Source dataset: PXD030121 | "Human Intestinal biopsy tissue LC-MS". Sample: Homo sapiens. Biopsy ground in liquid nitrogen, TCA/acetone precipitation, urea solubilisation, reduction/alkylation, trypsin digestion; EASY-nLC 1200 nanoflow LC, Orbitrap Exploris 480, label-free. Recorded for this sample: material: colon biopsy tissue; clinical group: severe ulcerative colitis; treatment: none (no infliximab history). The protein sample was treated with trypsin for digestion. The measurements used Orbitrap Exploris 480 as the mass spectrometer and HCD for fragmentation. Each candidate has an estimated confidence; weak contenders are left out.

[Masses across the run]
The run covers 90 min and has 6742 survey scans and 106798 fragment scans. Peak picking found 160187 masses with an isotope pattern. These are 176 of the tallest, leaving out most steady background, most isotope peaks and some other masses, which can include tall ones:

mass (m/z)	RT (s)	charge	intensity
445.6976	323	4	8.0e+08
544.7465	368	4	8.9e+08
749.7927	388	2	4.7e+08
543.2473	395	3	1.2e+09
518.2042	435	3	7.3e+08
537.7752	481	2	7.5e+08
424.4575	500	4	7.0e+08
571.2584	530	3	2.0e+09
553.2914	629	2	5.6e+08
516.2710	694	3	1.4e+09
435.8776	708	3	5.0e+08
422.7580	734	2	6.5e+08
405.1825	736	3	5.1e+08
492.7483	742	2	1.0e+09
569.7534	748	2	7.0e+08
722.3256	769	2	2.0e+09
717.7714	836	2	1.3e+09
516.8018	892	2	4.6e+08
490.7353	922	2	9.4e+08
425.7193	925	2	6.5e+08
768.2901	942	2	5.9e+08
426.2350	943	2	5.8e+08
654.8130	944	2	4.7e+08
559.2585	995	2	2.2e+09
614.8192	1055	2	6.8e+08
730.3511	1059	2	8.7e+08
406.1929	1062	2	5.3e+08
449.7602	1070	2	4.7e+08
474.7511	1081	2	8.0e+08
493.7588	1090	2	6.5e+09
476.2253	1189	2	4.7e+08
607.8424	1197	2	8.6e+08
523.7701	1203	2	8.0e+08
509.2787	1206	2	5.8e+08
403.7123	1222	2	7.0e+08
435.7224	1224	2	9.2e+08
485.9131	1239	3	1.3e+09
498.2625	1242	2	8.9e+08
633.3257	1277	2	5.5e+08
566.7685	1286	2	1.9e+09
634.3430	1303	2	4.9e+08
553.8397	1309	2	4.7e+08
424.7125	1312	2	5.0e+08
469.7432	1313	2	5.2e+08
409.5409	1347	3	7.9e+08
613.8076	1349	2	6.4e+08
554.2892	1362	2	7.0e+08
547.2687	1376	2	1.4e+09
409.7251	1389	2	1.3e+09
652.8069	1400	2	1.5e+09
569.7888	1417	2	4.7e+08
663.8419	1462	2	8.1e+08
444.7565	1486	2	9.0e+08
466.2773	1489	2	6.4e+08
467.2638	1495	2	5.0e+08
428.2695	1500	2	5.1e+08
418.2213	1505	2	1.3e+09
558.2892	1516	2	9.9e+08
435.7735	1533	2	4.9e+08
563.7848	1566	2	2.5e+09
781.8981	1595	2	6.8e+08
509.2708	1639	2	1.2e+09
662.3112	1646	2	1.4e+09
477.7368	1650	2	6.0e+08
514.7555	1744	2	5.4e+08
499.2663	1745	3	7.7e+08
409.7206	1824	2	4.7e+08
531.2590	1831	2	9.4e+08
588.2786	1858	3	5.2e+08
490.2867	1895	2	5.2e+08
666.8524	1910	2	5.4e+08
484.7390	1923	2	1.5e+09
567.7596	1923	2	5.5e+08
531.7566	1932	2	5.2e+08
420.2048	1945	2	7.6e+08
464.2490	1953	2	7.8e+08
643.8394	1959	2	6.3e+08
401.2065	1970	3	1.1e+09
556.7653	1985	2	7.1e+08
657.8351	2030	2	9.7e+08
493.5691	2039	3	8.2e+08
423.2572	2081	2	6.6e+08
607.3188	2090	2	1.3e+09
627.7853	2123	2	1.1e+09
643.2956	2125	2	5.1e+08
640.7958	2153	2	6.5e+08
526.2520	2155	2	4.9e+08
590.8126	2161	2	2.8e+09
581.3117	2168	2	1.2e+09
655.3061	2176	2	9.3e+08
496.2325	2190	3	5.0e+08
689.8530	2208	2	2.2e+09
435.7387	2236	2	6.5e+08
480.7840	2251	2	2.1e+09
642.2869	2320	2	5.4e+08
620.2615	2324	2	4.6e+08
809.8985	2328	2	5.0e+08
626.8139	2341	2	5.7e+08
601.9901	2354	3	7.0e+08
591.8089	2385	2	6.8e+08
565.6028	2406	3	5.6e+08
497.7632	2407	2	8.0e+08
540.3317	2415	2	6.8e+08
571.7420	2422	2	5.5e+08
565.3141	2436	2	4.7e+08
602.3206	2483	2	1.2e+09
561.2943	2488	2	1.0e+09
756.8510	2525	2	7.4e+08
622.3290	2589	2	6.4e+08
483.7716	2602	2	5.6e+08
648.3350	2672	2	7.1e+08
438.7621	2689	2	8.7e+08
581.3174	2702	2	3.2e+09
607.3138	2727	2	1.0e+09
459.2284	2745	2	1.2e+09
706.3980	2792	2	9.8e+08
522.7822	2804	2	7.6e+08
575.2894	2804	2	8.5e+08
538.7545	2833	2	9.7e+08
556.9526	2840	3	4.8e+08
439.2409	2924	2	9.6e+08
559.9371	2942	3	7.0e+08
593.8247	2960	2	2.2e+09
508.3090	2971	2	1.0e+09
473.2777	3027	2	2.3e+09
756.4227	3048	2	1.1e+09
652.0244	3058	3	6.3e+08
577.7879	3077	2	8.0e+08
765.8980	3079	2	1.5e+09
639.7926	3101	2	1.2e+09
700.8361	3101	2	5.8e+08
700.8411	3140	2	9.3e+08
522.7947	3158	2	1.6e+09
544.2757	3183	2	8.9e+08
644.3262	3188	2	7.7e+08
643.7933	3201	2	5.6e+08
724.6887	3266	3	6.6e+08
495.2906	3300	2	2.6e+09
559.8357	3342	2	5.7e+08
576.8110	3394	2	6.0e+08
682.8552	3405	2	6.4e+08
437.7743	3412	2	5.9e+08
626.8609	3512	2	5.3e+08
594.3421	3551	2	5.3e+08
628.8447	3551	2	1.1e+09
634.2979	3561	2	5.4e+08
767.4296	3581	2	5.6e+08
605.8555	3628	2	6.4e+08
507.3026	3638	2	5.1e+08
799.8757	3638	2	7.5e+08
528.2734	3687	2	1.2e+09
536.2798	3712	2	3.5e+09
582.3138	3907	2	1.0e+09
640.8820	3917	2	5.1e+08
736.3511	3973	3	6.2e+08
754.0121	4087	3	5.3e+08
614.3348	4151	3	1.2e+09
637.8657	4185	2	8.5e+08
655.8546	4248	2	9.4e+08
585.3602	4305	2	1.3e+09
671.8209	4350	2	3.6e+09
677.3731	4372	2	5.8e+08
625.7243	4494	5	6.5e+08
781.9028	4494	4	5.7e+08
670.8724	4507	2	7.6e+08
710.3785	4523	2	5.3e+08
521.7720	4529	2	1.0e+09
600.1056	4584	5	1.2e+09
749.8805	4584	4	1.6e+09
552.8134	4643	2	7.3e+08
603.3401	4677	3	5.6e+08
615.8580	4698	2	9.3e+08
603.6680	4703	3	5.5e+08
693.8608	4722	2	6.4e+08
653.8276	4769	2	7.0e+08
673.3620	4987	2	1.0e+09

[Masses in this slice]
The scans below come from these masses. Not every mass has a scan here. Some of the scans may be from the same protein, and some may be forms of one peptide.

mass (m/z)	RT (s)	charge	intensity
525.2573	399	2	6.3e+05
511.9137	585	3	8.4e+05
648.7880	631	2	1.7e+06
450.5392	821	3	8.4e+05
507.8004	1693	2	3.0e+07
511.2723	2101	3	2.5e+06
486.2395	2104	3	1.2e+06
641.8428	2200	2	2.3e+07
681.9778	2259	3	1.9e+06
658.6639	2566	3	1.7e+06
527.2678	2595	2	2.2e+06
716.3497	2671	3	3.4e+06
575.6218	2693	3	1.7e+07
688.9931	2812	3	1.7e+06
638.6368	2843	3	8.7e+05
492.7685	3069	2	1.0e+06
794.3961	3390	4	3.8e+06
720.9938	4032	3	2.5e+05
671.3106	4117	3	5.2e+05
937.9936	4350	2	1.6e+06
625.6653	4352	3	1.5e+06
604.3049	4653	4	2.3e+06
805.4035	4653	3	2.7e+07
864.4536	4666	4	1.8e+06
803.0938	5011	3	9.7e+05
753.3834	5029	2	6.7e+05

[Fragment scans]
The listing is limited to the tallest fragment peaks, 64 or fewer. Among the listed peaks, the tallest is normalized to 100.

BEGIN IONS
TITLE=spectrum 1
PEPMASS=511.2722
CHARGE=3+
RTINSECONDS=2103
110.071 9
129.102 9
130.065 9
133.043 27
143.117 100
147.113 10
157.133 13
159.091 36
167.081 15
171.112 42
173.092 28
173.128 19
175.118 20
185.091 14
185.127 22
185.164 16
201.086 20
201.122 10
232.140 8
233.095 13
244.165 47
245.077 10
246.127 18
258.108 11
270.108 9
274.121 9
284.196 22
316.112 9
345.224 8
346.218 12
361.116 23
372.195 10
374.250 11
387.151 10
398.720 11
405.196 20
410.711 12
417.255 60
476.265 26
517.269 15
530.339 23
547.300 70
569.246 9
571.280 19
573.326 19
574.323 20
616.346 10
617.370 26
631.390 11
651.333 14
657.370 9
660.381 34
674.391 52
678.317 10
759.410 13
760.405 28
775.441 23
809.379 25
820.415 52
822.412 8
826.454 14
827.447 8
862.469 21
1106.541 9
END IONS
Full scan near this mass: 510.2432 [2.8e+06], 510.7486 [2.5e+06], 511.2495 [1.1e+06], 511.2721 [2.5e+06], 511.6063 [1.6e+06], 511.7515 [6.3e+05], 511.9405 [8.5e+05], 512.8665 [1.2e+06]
Fragment assignments: 143.117 [a2], 171.112 [b2], 175.118 [y1], 258.108 [int AAD], 284.196 [b3], 316.112 [int ADE], 346.218 [y2], 387.151 [int AADE], 417.255 [y3], 530.339 [y4], 617.370 [y5], 657.370 [y6-NH3], 674.391 [y6], 775.441 [y7], 862.469 [y8], 1106.541 [y10]
What it could be:
  GILAADESTGSIAK(carb)R, probable, 90%
Source protein: Fructose-bisphosphate aldolase A (ALDOA, P04075)

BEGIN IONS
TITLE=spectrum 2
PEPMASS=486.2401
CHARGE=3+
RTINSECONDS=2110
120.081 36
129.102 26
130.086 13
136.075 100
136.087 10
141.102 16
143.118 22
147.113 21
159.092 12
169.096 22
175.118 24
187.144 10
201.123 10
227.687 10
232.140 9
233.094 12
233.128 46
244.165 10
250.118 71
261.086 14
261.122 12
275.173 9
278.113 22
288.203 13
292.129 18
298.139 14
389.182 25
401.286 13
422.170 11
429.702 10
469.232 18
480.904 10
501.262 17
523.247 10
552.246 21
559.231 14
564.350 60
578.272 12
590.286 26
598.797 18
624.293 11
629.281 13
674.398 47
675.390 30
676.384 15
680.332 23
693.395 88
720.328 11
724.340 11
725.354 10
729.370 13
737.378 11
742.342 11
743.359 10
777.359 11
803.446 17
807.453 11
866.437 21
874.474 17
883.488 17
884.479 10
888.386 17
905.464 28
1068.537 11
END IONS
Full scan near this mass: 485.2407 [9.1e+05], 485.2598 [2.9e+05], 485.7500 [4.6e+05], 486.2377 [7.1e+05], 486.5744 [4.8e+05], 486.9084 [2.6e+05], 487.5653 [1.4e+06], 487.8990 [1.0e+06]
Fragment assignments: 129.102 [y1-H2O], 130.086 [y1-NH3], 136.075 [Y immonium], 147.113 [y1], 233.128 [a2], 261.122 [b2], 275.173 [y2], 389.182 [b3], 523.247 [y4], 552.246 [b4], 590.286 [y10-NH3^2], 598.797 [y10^2], 624.293 [y5], 680.332 [y11^2], 720.328 [b6], 737.378 [y6], 905.464 [y8], 1068.537 [y9]
What it could be:
  PYQYPALTPEQK, carrying a sodium ion in place of a proton (+21.982 Da) at an undetermined site, probable, 90%
Source protein: Fructose-bisphosphate aldolase A (ALDOA, P04075)

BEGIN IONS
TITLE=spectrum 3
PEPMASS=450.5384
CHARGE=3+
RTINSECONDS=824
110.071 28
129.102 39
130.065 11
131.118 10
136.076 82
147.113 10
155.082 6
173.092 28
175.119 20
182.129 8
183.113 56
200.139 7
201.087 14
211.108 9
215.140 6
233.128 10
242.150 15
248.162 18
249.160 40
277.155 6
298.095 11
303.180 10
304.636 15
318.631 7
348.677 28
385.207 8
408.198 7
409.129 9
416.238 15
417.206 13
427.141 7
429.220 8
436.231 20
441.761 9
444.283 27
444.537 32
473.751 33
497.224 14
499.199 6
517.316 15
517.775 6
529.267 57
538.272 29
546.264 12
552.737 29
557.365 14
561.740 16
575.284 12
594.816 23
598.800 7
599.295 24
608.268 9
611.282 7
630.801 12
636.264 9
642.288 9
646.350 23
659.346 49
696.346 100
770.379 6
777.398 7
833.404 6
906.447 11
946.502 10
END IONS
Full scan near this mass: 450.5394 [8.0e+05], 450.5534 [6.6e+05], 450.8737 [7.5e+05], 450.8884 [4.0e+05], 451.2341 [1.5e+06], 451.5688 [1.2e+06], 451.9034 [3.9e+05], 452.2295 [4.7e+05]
Fragment assignments: 110.071 [H immonium], 136.076 [Y immonium], 175.119 [y1], 200.139 [a2], 211.108 [b2-NH3], 318.631 [b5-H2O^2], 348.677 [y5^2], 409.129 [int EC(cam)H-H2O], 417.206 [y6^2], 427.141 [int EC(cam)H], 436.231 [y3], 444.537 [precursor-H2O^3], 497.224 [y7^2], 499.199 [b4-H2O], 552.737 [y8-H2O^2], 561.740 [y8^2], 599.295 [y4], 611.282 [y9^2], 636.264 [b5-H2O], 696.346 [y5], 833.404 [y6]
What it could be:
  QVEC(cam)HPYFNR, confident, 99%
Source protein: Aldo-keto reductase family 1 member C3 (AKR1C3, P42330)

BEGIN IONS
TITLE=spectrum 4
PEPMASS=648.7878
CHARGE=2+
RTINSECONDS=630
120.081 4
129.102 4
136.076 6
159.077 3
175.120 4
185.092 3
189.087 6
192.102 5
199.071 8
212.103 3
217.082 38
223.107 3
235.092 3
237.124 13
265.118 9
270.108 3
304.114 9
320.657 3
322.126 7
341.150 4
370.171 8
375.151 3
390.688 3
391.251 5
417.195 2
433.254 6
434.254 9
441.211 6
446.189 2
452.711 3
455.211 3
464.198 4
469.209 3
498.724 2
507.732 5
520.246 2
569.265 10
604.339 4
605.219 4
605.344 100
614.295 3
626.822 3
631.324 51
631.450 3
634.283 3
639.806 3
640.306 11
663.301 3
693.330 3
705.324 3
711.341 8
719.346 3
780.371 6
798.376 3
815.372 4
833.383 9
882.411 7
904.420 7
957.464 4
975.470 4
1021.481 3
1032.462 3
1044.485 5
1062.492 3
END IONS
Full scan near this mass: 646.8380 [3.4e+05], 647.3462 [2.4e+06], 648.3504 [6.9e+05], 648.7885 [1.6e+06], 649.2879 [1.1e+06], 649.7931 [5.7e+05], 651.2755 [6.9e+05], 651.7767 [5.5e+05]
Fragment assignments: 136.076 [Y immonium], 217.082 [y2-H2O], 235.092 [y2], 237.124 [a2], 265.118 [b2], 304.114 [y3-H2O], 322.126 [y3], 370.171 [int PSGQ], 375.151 [y4-H2O], 441.211 [int PSGQA], 446.189 [y5-H2O], 464.198 [y5], 634.283 [b6], 663.301 [y8], 705.324 [b7], 815.372 [b9-H2O], 833.383 [b9], 904.420 [b10], 975.470 [b11], 1032.462 [y12], 1044.485 [b12-H2O], 1062.492 [b12]
What it could be:
  YTPSGQAGAAASES, confident, 99%
Source protein: Fructose-bisphosphate aldolase A (ALDOA, P04075)

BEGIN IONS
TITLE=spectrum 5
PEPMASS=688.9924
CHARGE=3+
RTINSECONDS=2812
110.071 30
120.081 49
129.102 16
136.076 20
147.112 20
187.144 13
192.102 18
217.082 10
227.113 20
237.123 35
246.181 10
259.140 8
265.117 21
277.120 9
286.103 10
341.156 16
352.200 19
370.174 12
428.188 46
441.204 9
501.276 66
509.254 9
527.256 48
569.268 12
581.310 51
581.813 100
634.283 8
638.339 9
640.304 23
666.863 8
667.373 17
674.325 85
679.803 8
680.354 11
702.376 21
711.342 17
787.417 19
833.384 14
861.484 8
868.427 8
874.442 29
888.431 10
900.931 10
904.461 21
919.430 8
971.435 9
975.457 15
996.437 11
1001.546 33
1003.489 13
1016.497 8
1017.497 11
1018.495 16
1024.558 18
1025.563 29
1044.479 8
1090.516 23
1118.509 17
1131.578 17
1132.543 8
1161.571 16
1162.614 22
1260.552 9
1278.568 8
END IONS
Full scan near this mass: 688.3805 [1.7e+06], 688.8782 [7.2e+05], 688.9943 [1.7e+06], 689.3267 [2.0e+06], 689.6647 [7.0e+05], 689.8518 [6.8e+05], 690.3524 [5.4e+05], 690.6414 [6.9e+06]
Against scan 4, the neutral mass is about 768.39 Da heavier. Shared peaks include that scan's b2, b6, b9 and b11. Shifted by that mass: that scan's y2 to 1003.489 (y9 here), y3 to 1090.516 (y10 here).
Fragment assignments: 110.071 [H immonium], 120.081 [F immonium], 136.076 [Y immonium], 217.082 [int SE], 227.113 [y2], 237.123 [a2], 265.117 [b2], 341.156 [y3], 370.174 [int PSGQ], 428.188 [y4], 509.254 [y5-H2O], 527.256 [y5], 634.283 [b6], 674.325 [y6], 787.417 [y7], 833.384 [b9], 874.442 [y8], 900.931 [y19^2], 975.457 [b11], 1003.489 [y9], 1044.479 [b12-H2O], 1090.516 [y10], 1161.571 [y11], 1260.552 [b14-H2O], 1278.568 [b14]
What it could be:
  YTPSGQAGAAASESLFVSNHA, confident, 99%
Source protein: Fructose-bisphosphate aldolase A (ALDOA, P04075)

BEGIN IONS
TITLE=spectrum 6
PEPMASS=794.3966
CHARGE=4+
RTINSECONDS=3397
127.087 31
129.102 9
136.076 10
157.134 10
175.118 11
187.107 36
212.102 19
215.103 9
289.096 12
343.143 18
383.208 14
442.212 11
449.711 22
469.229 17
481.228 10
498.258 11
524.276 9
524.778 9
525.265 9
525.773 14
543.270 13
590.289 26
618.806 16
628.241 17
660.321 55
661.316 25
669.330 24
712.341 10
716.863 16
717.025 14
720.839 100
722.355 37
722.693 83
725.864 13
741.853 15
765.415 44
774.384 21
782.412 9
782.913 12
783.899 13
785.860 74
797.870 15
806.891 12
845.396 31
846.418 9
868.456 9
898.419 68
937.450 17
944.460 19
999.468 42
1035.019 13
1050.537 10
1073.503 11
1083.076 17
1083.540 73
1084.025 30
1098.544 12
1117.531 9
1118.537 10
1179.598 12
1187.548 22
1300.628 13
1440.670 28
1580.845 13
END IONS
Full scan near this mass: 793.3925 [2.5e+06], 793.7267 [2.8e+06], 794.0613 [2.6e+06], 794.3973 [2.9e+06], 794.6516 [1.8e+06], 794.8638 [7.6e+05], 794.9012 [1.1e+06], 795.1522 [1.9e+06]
Fragment assignments: 129.102 [y1-H2O], 136.076 [Y immonium], 157.134 [a2], 212.102 [int PN], 343.143 [int PNM], 442.212 [int PNMV], 449.711 [y8^2], 469.229 [b8^2], 525.773 [b9^2], 590.289 [b10^2], 618.806 [b11^2], 660.321 [b12-H2O^2], 661.316 [b6], 669.330 [b12^2], 716.863 [b13-H2O^2], 720.839 [y13^2], 725.864 [b13^2], 774.384 [b7], 782.412 [b14^2], 782.913 [b14^2+i], 797.870 [y14-NH3^2], 898.419 [y8], 937.450 [b8], 999.468 [y9], 1050.537 [b9], 1098.544 [y10], 1179.598 [b10], 1440.670 [y13]
What it could be:
  ALSDHHIYLEGTLLK(carb)PNMVTPGHAC(cam)TQK, possible, 40%
Source protein: Fructose-bisphosphate aldolase A (ALDOA, P04075), if the peptide is right

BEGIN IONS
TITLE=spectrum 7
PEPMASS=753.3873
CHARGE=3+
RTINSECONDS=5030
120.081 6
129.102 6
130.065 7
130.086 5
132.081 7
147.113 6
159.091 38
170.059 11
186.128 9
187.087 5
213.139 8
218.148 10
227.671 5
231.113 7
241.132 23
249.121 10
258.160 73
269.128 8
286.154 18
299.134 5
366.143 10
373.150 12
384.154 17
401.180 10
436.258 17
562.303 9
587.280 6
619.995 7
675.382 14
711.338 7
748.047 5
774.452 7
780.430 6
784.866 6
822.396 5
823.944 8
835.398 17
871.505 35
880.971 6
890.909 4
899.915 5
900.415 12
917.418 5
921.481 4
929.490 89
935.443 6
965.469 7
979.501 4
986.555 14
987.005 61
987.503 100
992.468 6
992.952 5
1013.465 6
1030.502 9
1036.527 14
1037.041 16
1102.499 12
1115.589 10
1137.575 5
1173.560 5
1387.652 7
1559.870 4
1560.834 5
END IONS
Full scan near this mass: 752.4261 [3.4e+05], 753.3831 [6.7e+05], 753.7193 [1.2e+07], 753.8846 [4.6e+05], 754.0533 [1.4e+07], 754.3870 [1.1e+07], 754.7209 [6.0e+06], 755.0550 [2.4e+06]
Fragment assignments: no ion series assigned
What it could be: unidentified

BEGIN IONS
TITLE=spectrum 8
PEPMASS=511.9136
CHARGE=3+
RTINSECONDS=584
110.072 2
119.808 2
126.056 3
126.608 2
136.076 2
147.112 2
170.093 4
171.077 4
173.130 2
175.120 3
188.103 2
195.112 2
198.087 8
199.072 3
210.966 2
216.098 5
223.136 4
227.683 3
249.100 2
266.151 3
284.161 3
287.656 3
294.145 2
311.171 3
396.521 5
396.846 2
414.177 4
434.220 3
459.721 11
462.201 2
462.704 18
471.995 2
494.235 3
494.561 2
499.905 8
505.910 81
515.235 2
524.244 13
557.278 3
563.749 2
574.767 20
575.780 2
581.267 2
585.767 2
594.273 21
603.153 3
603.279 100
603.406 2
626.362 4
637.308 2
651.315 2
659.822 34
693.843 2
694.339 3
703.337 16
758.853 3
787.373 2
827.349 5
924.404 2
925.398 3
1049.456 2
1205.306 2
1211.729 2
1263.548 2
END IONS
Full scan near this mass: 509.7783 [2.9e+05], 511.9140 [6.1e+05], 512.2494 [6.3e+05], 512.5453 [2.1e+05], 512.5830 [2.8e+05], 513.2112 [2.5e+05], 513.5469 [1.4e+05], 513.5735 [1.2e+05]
Fragment assignments: 175.120 [y1], 188.103 [a2], 198.087 [b2-H2O], 199.072 [b2-NH3], 216.098 [b2], 223.136 [y3^2], 287.656 [y4^2], 311.171 [b3-H2O], 459.721 [y7^2], 505.910 [precursor-H2O^3], 515.235 [y8-H2O^2], 524.244 [y8^2], 557.278 [y4-NH3], 574.767 [y9^2], 594.273 [y10-H2O^2], 603.279 [y10^2], 659.822 [y11^2], 787.373 [y6-NH3]
What it could be:
  QSIGTENTEENRR, confident, 99%
Source protein: Fructose-bisphosphate aldolase A (ALDOA, P04075)

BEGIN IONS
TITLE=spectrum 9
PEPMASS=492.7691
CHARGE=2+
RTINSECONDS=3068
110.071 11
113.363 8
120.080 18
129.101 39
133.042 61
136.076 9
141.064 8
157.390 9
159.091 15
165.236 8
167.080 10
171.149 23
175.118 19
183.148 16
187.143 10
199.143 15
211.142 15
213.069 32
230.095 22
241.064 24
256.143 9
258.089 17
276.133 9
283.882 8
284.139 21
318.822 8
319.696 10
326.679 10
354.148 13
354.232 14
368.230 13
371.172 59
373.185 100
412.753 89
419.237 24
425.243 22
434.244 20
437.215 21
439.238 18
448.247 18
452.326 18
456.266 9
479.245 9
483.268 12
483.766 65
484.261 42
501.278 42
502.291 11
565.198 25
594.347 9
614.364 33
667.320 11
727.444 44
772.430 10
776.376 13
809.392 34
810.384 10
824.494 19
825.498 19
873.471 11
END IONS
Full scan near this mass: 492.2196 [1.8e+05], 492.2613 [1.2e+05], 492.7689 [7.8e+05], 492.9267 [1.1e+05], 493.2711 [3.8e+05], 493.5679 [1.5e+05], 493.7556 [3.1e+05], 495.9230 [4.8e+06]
Fragment assignments: 133.042 [a1], 159.091 [W immonium], 183.148 [int PL-CO], 211.142 [int PL], 230.095 [a2], 256.143 [int PW-CO], 258.089 [b2], 276.133 [y2], 284.139 [int PW], 371.172 [b3], 373.185 [y3], 412.753 [y7^2], 439.238 [b7-H2O^2], 448.247 [b7^2], 483.268 [y4-H2O], 483.766 [precursor-H2O^2], 484.261 [b4], 501.278 [y4], 594.347 [b5-H2O], 614.364 [y5], 727.444 [y6], 824.494 [y7], 825.498 [y7+i]
What it could be:
  C(cam)PLLKPWA, confident, 99%
Source protein: Fructose-bisphosphate aldolase A (ALDOA, P04075)

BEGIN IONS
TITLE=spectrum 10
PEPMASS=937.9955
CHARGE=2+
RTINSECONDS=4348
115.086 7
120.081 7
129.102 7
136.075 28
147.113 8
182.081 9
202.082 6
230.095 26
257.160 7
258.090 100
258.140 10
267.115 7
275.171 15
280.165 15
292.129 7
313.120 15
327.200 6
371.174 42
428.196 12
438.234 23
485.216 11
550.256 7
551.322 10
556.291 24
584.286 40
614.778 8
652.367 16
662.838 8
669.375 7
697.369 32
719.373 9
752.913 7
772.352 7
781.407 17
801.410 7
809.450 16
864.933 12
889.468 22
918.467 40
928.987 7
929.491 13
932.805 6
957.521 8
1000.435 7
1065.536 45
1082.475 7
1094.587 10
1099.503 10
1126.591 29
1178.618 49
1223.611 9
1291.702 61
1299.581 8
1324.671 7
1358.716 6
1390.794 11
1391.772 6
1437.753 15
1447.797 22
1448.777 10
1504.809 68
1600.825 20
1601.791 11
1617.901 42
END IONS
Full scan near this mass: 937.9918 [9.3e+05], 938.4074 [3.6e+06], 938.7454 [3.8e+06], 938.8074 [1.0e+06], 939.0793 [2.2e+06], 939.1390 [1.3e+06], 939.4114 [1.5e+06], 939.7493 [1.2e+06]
Fragment assignments: 120.081 [F immonium], 129.102 [y1-H2O], 136.075 [Y immonium], 147.113 [y1], 230.095 [a2], 257.160 [y2-H2O], 258.090 [b2], 275.171 [y2], 292.129 [int YQ], 327.200 [int IGGV], 371.174 [b3], 428.196 [b4], 438.234 [y3], 485.216 [b5], 551.322 [y4], 556.291 [a6], 584.286 [b6], 652.367 [y5], 662.838 [b12^2], 669.375 [a7], 697.369 [b7], 752.913 [y13^2], 781.407 [y6], 809.450 [y14^2], 864.933 [b15^2], 889.468 [y15^2], 918.467 [y7], 928.987 [precursor-H2O^2], 929.491 [precursor-H2O^2+i], 957.521 [b9], 1065.536 [y8], 1094.587 [b10], 1178.618 [y9], 1291.702 [y10], 1324.671 [b12], 1437.753 [b13], 1447.797 [y12], 1504.809 [y13], 1600.825 [b14], 1617.901 [y14]
What it could be:
  PC(cam)IGGVILFHETLYQK, confident, 99%
Source protein: Fructose-bisphosphate aldolase A (ALDOA, P04075)

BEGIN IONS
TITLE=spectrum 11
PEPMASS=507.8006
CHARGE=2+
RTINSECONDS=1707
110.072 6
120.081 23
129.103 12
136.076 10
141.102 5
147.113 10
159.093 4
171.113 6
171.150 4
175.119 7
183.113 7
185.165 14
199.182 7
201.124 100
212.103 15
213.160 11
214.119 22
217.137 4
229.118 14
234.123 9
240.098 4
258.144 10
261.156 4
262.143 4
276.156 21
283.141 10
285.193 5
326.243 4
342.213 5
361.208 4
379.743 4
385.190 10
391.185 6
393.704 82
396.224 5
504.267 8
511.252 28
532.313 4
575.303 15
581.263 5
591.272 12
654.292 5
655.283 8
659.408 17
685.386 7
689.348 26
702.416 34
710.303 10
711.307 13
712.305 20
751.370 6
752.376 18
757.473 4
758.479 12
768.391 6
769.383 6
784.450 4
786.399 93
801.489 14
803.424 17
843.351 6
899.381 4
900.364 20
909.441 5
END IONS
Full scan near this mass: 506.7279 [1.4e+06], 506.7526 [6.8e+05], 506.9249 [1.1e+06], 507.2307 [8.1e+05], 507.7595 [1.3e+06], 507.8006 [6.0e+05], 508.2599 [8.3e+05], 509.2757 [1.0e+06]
Fragment assignments: 129.103 [y1-H2O], 147.113 [y1], 214.119 [b3], 262.143 [y2], 361.208 [y3], 532.313 [y4], 685.386 [y6-NH3], 702.416 [y6], 784.450 [y7-NH3], 801.489 [y7]
What it could be:
  GGVVGIK(carb)VDK, possible, 40%
Source protein: Fructose-bisphosphate aldolase A (ALDOA, P04075), if the peptide is right

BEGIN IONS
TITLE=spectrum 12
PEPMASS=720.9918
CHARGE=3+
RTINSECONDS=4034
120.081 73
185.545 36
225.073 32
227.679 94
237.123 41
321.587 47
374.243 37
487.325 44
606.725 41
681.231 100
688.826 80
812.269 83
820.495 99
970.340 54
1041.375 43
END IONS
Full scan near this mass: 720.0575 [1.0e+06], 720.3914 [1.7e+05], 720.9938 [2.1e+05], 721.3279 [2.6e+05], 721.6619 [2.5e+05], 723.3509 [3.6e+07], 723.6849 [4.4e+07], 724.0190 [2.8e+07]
Fragment assignments: 120.081 [F immonium], 374.243 [y3], 487.325 [y4], 606.725 [b12^2], 681.231 [b6], 812.269 [b7], 820.495 [y7], 970.340 [b9], 1041.375 [b10]
What it could be:
  C(pyrocam)EHDGVMTGANGEVSFINIK, unlikely, 35%
Source protein: Eukaryotic translation initiation factor 3 subunit D (EIF3D, O15371), if the peptide is right

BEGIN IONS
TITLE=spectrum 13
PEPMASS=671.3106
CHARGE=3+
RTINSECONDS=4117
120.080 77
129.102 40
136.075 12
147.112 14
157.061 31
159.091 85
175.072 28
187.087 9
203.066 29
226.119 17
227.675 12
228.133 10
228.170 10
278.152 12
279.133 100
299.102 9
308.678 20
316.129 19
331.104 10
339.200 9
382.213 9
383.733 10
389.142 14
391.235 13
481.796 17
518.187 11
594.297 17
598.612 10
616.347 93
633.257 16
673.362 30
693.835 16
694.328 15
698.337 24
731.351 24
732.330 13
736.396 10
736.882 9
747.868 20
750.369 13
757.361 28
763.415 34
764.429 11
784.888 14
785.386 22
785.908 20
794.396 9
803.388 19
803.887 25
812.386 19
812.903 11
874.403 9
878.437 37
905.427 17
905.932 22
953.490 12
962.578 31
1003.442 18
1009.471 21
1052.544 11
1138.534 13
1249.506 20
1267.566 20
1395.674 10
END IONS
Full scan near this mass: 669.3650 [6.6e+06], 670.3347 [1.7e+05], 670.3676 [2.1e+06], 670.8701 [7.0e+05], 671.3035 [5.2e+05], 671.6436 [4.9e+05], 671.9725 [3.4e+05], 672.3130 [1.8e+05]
Fragment assignments: 120.080 [F immonium], 129.102 [y1-H2O], 147.112 [y1], 159.091 [W immonium], 175.072 [a2], 203.066 [b2], 226.119 [int PQ], 228.170 [int VK], 278.152 [y2], 308.678 [y5^2], 316.129 [int WE], 339.200 [int PQL], 382.213 [y6^2], 389.142 [b3], 391.235 [y3], 518.187 [b4], 616.347 [y5], 698.337 [y11^2], 747.868 [y12^2], 763.415 [y6], 803.388 [y13-H2O^2], 803.887 [y13-NH3^2], 812.386 [y13^2], 874.403 [b7], 878.437 [y7], 905.427 [y14^2], 905.932 [y14^2+i], 1003.442 [b8], 1009.471 [y8], 1138.534 [y9], 1249.506 [b10], 1267.566 [y10], 1395.674 [y11]
What it could be:
  SDWEVKEEMDFPQLMK, confident, 99%
Source protein: Eukaryotic translation initiation factor 3 subunit D (EIF3D, O15371)
Apparently also in the isolation window: RDPPQYPVVPVHLDRII, charge 3, m/z 672.05; its peaks: 594.297 [b5], 757.361 [b6], 962.578 [y8], 1052.544 [b9]

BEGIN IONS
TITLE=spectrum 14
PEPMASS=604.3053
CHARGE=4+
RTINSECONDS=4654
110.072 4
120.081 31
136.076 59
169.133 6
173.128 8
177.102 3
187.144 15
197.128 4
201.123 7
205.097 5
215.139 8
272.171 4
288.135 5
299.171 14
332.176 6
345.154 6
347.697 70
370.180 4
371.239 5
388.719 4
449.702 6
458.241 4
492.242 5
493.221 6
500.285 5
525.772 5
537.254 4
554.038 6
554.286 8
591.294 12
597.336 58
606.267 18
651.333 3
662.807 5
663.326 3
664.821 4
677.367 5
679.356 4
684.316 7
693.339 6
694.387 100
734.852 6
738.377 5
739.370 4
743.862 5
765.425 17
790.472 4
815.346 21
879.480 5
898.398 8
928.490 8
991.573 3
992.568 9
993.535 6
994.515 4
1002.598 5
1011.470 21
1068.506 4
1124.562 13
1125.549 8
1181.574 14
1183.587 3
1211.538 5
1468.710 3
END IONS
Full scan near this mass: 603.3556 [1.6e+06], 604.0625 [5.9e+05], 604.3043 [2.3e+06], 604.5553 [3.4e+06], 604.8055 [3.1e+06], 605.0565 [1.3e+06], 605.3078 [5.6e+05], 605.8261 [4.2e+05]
Fragment assignments: 110.072 [H immonium], 120.081 [F immonium], 136.076 [Y immonium], 169.133 [int PV-CO], 177.102 [int GF-CO], 197.128 [int PV], 205.097 [int GF], 272.171 [y2], 299.171 [y5^2], 347.697 [y6^2], 371.239 [y3], 500.285 [y4], 591.294 [b11^2], 597.336 [y5], 664.821 [b12^2], 677.367 [y6-NH3], 684.316 [b6], 693.339 [b13^2], 694.387 [y6], 734.852 [b14-H2O^2], 743.862 [b14^2], 765.425 [y7], 815.346 [b7], 928.490 [y8], 1011.470 [b9], 1124.562 [b10], 1181.574 [b11], 1468.710 [b14-H2O]
What it could be:
  LNDGHFMPVLGFGTYAPPEVPR, confident, 99%
Source protein: Aldo-keto reductase family 1 member C3 (AKR1C3, P42330) (or a close relative)

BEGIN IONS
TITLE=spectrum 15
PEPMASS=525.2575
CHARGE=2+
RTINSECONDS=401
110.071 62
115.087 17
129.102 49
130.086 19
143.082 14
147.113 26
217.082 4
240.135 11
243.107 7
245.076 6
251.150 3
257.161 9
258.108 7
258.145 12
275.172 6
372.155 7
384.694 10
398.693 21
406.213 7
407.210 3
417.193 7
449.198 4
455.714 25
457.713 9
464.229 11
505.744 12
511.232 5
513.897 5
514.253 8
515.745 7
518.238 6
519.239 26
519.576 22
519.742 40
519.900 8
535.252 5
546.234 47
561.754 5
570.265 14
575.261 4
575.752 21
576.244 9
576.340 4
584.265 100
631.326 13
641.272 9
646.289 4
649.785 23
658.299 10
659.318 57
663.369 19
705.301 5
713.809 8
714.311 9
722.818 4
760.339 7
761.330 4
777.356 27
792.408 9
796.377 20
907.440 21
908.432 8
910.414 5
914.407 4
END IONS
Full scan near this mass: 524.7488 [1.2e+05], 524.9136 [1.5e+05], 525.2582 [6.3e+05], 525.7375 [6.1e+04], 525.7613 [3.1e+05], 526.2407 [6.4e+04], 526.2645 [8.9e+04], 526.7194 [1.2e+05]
Fragment assignments: 115.087 [a2], 129.102 [y1-H2O], 130.086 [y1-NH3], 143.082 [b2], 147.113 [y1], 258.108 [b3], 576.340 [y6], 663.369 [y7], 792.408 [y8], 907.440 [y9]
What it could be:
  AADESTGSIAK, probable, 85%
Source protein: Fructose-bisphosphate aldolase A (ALDOA, P04075)

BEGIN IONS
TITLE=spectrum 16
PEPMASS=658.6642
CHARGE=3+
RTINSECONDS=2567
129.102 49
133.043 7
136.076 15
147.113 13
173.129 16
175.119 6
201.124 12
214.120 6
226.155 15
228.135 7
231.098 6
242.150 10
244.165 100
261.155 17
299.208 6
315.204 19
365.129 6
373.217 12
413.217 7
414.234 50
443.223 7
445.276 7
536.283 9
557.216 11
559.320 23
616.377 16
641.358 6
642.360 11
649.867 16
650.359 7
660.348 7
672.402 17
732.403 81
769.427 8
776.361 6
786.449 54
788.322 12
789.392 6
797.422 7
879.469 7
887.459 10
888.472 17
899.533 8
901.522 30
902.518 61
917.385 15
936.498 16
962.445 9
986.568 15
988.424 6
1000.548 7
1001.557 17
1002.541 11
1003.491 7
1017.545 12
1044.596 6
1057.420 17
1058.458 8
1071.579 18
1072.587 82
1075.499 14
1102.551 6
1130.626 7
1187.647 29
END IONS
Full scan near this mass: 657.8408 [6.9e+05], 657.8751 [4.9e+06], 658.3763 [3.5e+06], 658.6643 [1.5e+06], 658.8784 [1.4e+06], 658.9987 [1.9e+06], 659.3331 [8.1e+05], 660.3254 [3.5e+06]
Fragment assignments: 129.102 [y1-H2O], 147.113 [y1], 173.129 [a2], 201.124 [b2], 261.155 [y2], 443.223 [b5], 445.276 [y4], 559.320 [y5], 672.402 [y6], 769.427 [y7-NH3], 786.449 [y7], 899.533 [y8], 917.385 [b9], 986.568 [y9], 988.424 [b10]
What it could be:
  LSGGQSEEEASINLNAINK, confident, 99%
Source protein: Fructose-bisphosphate aldolase A (ALDOA, P04075)

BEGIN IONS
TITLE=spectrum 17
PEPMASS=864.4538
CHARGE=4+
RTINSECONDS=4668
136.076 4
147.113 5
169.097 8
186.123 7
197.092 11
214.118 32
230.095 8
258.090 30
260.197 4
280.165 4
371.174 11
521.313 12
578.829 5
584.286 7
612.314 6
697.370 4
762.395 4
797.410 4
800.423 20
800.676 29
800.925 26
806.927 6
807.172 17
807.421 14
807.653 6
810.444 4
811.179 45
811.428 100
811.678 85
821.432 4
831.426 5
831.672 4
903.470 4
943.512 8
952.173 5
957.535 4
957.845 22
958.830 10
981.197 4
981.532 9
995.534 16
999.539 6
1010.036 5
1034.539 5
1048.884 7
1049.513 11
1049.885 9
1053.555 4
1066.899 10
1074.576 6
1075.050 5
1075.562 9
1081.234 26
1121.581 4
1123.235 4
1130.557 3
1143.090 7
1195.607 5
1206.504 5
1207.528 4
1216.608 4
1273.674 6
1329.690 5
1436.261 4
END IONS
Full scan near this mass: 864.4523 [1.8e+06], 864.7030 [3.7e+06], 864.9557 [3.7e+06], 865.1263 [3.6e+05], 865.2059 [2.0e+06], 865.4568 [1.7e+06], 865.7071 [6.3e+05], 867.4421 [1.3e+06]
Fragment assignments: 136.076 [Y immonium], 147.113 [y1], 186.123 [a2], 197.092 [b2-NH3], 214.118 [b2], 260.197 [y2], 371.174 [int PC(cam)I], 521.313 [y9^2], 578.829 [y10^2], 584.286 [b5], 762.395 [y19^3], 811.179 [y28^4], 811.428 [y20^3], 821.432 [y14^2], 957.845 [y25^3], 995.534 [y26^3], 1010.036 [y17^2], 1048.884 [y27^3], 1081.234 [y28^3], 1143.090 [y19^2], 1216.608 [y20^2], 1329.690 [y22^2], 1436.261 [y25^2]
What it could be:
  VNPC(cam)IGGVILFHETLYQK(carb)ADDGRPFPQVIK, unlikely, 35%
Source protein: Fructose-bisphosphate aldolase A (ALDOA, P04075), if the peptide is right

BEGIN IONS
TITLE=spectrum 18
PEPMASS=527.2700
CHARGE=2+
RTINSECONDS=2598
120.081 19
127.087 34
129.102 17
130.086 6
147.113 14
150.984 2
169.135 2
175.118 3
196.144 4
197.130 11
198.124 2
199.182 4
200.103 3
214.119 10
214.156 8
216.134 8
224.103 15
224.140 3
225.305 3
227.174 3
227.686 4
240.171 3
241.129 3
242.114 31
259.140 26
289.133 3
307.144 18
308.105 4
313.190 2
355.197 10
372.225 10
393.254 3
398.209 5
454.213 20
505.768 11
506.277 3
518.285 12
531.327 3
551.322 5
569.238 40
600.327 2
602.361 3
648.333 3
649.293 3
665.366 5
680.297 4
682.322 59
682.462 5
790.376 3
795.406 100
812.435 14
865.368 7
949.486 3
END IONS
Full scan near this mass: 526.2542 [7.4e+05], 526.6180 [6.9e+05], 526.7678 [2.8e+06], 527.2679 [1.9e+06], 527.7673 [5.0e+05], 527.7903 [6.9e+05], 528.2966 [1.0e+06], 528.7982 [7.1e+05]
Fragment assignments: 120.081 [F immonium], 129.102 [y1-H2O], 130.086 [y1-NH3], 147.113 [y1], 199.182 [int LL-CO], 227.174 [int LL], 241.129 [b2-H2O], 242.114 [b2-NH3], 259.140 [b2], 289.133 [y2-H2O], 307.144 [y2], 308.105 [int FC(cam)], 355.197 [b3-NH3], 372.225 [b3], 398.209 [y6^2], 454.213 [y3], 569.238 [y4], 682.322 [y5], 795.406 [y6], 949.486 [y7-NH3]
What it could be:
  SK(carb)LLDFC(cam)K, probable, 90%
Source protein: Aldo-keto reductase family 1 member C3 (AKR1C3, P42330) (or a close relative)

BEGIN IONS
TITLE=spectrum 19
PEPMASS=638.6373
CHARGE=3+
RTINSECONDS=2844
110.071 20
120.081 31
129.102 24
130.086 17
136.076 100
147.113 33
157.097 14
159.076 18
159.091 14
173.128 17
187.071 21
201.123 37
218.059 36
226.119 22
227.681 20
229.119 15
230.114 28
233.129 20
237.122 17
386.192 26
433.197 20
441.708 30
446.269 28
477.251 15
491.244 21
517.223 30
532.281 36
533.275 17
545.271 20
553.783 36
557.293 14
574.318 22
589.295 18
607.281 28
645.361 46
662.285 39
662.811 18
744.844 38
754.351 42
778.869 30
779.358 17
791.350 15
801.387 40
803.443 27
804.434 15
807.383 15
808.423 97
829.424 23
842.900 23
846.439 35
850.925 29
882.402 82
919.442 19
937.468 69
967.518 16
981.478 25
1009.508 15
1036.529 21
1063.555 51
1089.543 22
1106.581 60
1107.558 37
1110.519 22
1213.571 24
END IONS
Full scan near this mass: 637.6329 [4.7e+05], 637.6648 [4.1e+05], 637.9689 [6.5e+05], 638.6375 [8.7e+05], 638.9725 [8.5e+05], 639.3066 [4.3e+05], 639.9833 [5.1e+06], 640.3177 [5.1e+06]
Fragment assignments: 129.102 [y1-H2O], 130.086 [y1-NH3], 136.076 [Y immonium], 147.113 [y1], 159.076 [a2], 159.091 [W immonium], 187.071 [b2], 446.269 [y3], 517.223 [b5], 545.271 [y8-NH3^2], 553.783 [y8^2], 662.285 [b6-H2O], 829.424 [y6-NH3], 846.439 [y6], 1009.508 [y7], 1089.543 [y8-NH3], 1106.581 [y8]
What it could be:
  ADTQTYQPYNK(carb)DWIK, probable, 85%
Source protein: Enhancer of rudimentary homolog (ERH, P84090)

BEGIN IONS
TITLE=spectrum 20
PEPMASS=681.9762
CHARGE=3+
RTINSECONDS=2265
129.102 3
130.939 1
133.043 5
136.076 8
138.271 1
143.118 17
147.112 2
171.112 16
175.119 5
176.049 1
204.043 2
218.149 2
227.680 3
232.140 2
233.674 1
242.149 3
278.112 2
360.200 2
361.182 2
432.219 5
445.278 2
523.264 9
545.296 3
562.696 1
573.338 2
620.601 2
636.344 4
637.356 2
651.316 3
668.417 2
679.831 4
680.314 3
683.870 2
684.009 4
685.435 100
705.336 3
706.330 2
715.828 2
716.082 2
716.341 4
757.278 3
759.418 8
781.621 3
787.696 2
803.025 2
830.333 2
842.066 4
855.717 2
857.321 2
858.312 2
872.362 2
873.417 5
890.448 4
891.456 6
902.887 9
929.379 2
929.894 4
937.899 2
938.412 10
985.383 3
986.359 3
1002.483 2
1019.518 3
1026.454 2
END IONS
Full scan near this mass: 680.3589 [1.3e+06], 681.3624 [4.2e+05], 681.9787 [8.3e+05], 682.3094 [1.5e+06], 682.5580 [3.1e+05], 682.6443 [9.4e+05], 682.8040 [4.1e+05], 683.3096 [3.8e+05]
Fragment assignments: no ion series assigned
What it could be: no peptide assigned

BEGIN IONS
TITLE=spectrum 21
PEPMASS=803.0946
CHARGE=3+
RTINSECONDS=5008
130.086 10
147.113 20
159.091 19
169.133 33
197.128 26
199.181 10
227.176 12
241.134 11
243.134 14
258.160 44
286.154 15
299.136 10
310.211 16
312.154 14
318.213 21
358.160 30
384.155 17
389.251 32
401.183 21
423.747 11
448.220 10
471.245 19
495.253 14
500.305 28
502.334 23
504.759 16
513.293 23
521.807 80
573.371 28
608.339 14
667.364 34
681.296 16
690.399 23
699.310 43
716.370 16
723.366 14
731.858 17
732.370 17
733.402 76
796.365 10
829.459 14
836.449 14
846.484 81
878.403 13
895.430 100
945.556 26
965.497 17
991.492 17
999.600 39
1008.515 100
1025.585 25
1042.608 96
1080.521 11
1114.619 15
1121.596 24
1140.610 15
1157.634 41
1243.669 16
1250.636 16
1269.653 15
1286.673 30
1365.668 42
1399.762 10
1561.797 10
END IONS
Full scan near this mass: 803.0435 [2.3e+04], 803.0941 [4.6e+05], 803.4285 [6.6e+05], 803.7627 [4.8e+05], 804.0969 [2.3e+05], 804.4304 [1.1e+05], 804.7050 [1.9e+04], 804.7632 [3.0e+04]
Fragment assignments: 130.086 [y1-NH3], 147.113 [y1], 159.091 [W immonium], 169.133 [int PV-CO], 197.128 [int PV], 199.181 [int LL-CO], 227.176 [int LL], 243.134 [int LE], 258.160 [a2], 286.154 [b2], 299.136 [int PNS], 310.211 [int PVL], 312.154 [int VDP], 318.213 [y2], 358.160 [int LED], 389.251 [y3], 401.183 [b3], 423.747 [y7^2], 471.245 [int LLED], 495.253 [int PNSPV], 502.334 [y4], 513.293 [y9-NH3^2], 521.807 [y9^2], 573.371 [y5], 608.339 [int PNSPVL], 667.364 [int PVLLED], 681.296 [b6-H2O], 699.310 [b6], 716.370 [y6-NH3], 733.402 [y6], 796.365 [b7], 829.459 [y7-NH3], 846.484 [y7], 878.403 [b8-NH3], 895.430 [b8], 945.556 [y8], 991.492 [b9-NH3], 1008.515 [b9], 1025.585 [y9-NH3], 1042.608 [y9], 1121.596 [b10], 1140.610 [y10-NH3], 1157.634 [y10], 1250.636 [b11], 1269.653 [y11-NH3], 1286.673 [y11], 1365.668 [b12], 1399.762 [y12], 1561.797 [b14]
What it could be:
  WVDPNSPVLLEDPVLC(cam)ALAK(carb)K, probable, 90%
Source protein: Aldo-keto reductase family 1 member C3 (AKR1C3, P42330) (or a close relative)

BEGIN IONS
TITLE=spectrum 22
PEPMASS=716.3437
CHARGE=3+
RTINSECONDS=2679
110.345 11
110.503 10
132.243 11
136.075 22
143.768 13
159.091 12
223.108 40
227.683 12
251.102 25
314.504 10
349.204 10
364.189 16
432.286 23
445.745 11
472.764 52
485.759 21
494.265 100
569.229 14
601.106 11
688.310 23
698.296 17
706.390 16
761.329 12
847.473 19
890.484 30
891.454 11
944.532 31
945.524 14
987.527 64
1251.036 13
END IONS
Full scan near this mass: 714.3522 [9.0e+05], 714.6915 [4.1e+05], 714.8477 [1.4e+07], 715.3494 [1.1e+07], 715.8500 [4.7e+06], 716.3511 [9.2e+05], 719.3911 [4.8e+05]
Fragment assignments: 136.075 [Y immonium], 223.108 [a2], 251.102 [b2], 364.189 [b3], 445.745 [y7^2], 485.759 [y8-NH3^2], 494.265 [y8^2], 706.390 [y5], 890.484 [y7], 987.527 [y8]
What it could be:
  SYLMTNYESAPPSPQYK(carb)K, unlikely, 35%
  SYLMTNYESAPPSPQYKK(carb), unlikely, 5%
Source protein: Gamma-glutamylcyclotransferase (GGCT, O75223), if the peptide is right

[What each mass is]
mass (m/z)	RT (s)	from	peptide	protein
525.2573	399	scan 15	AADESTGSIAK	ALDOA
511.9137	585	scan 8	QSIGTENTEENRR	ALDOA
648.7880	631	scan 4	YTPSGQAGAAASES	ALDOA
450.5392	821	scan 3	QVEC(cam)HPYFNR	AKR1C3
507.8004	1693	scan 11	GGVVGIK(carb)VDK (only a guess)	ALDOA, if the peptide is right
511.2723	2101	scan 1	GILAADESTGSIAK(carb)R	ALDOA
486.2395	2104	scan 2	PYQYPALTPEQK with a sodium ion in place of a proton (+21.982 Da) (unlocalised)	ALDOA
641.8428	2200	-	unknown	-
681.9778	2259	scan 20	unknown	-
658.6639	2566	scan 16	LSGGQSEEEASINLNAINK	ALDOA
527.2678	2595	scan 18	SK(carb)LLDFC(cam)K	AKR1C3 (or a close relative)
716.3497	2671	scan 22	SYLMTNYESAPPSPQYK(carb)K (only a guess)	GGCT, if the peptide is right
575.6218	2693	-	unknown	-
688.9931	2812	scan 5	YTPSGQAGAAASESLFVSNHA	ALDOA
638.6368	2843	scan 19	ADTQTYQPYNK(carb)DWIK	ERH
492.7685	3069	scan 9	C(cam)PLLKPWA	ALDOA
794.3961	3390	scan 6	ALSDHHIYLEGTLLK(carb)PNMVTPGHAC(cam)TQK (only a guess)	ALDOA, if the peptide is right
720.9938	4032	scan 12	C(pyrocam)EHDGVMTGANGEVSFINIK (only a guess)	EIF3D, if the peptide is right
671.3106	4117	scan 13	SDWEVKEEMDFPQLMK	EIF3D
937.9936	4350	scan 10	PC(cam)IGGVILFHETLYQK	ALDOA
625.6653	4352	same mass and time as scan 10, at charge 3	PC(cam)IGGVILFHETLYQK	ALDOA
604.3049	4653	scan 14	LNDGHFMPVLGFGTYAPPEVPR	AKR1C3 (or a close relative)
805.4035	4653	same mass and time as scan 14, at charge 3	LNDGHFMPVLGFGTYAPPEVPR	AKR1C3 (or a close relative)
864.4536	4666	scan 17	VNPC(cam)IGGVILFHETLYQK(carb)ADDGRPFPQVIK (only a guess)	ALDOA, if the peptide is right
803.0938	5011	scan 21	WVDPNSPVLLEDPVLC(cam)ALAK(carb)K	AKR1C3 (or a close relative)
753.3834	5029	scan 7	unknown	-

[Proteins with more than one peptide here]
- Scans 1, 2, 4, 5, 8, 9, 10, 15 and 16: 9 peptides of Fructose-bisphosphate aldolase A (ALDOA, P04075). These scans cover residues 2-13, 29-43, 45-57, 72-87, 271-297 and 343-363 of its 364 residues. Scans 6, 11 and 17 may belong here too.
- Scans 3, 14, 18 and 21: 4 peptides of Aldo-keto reductase family 1 member C3 (AKR1C3, P42330). These scans cover residues 10-31, 190-207 and 227-247 of its 323 residues. 3 of the peptides could also come from a close relative.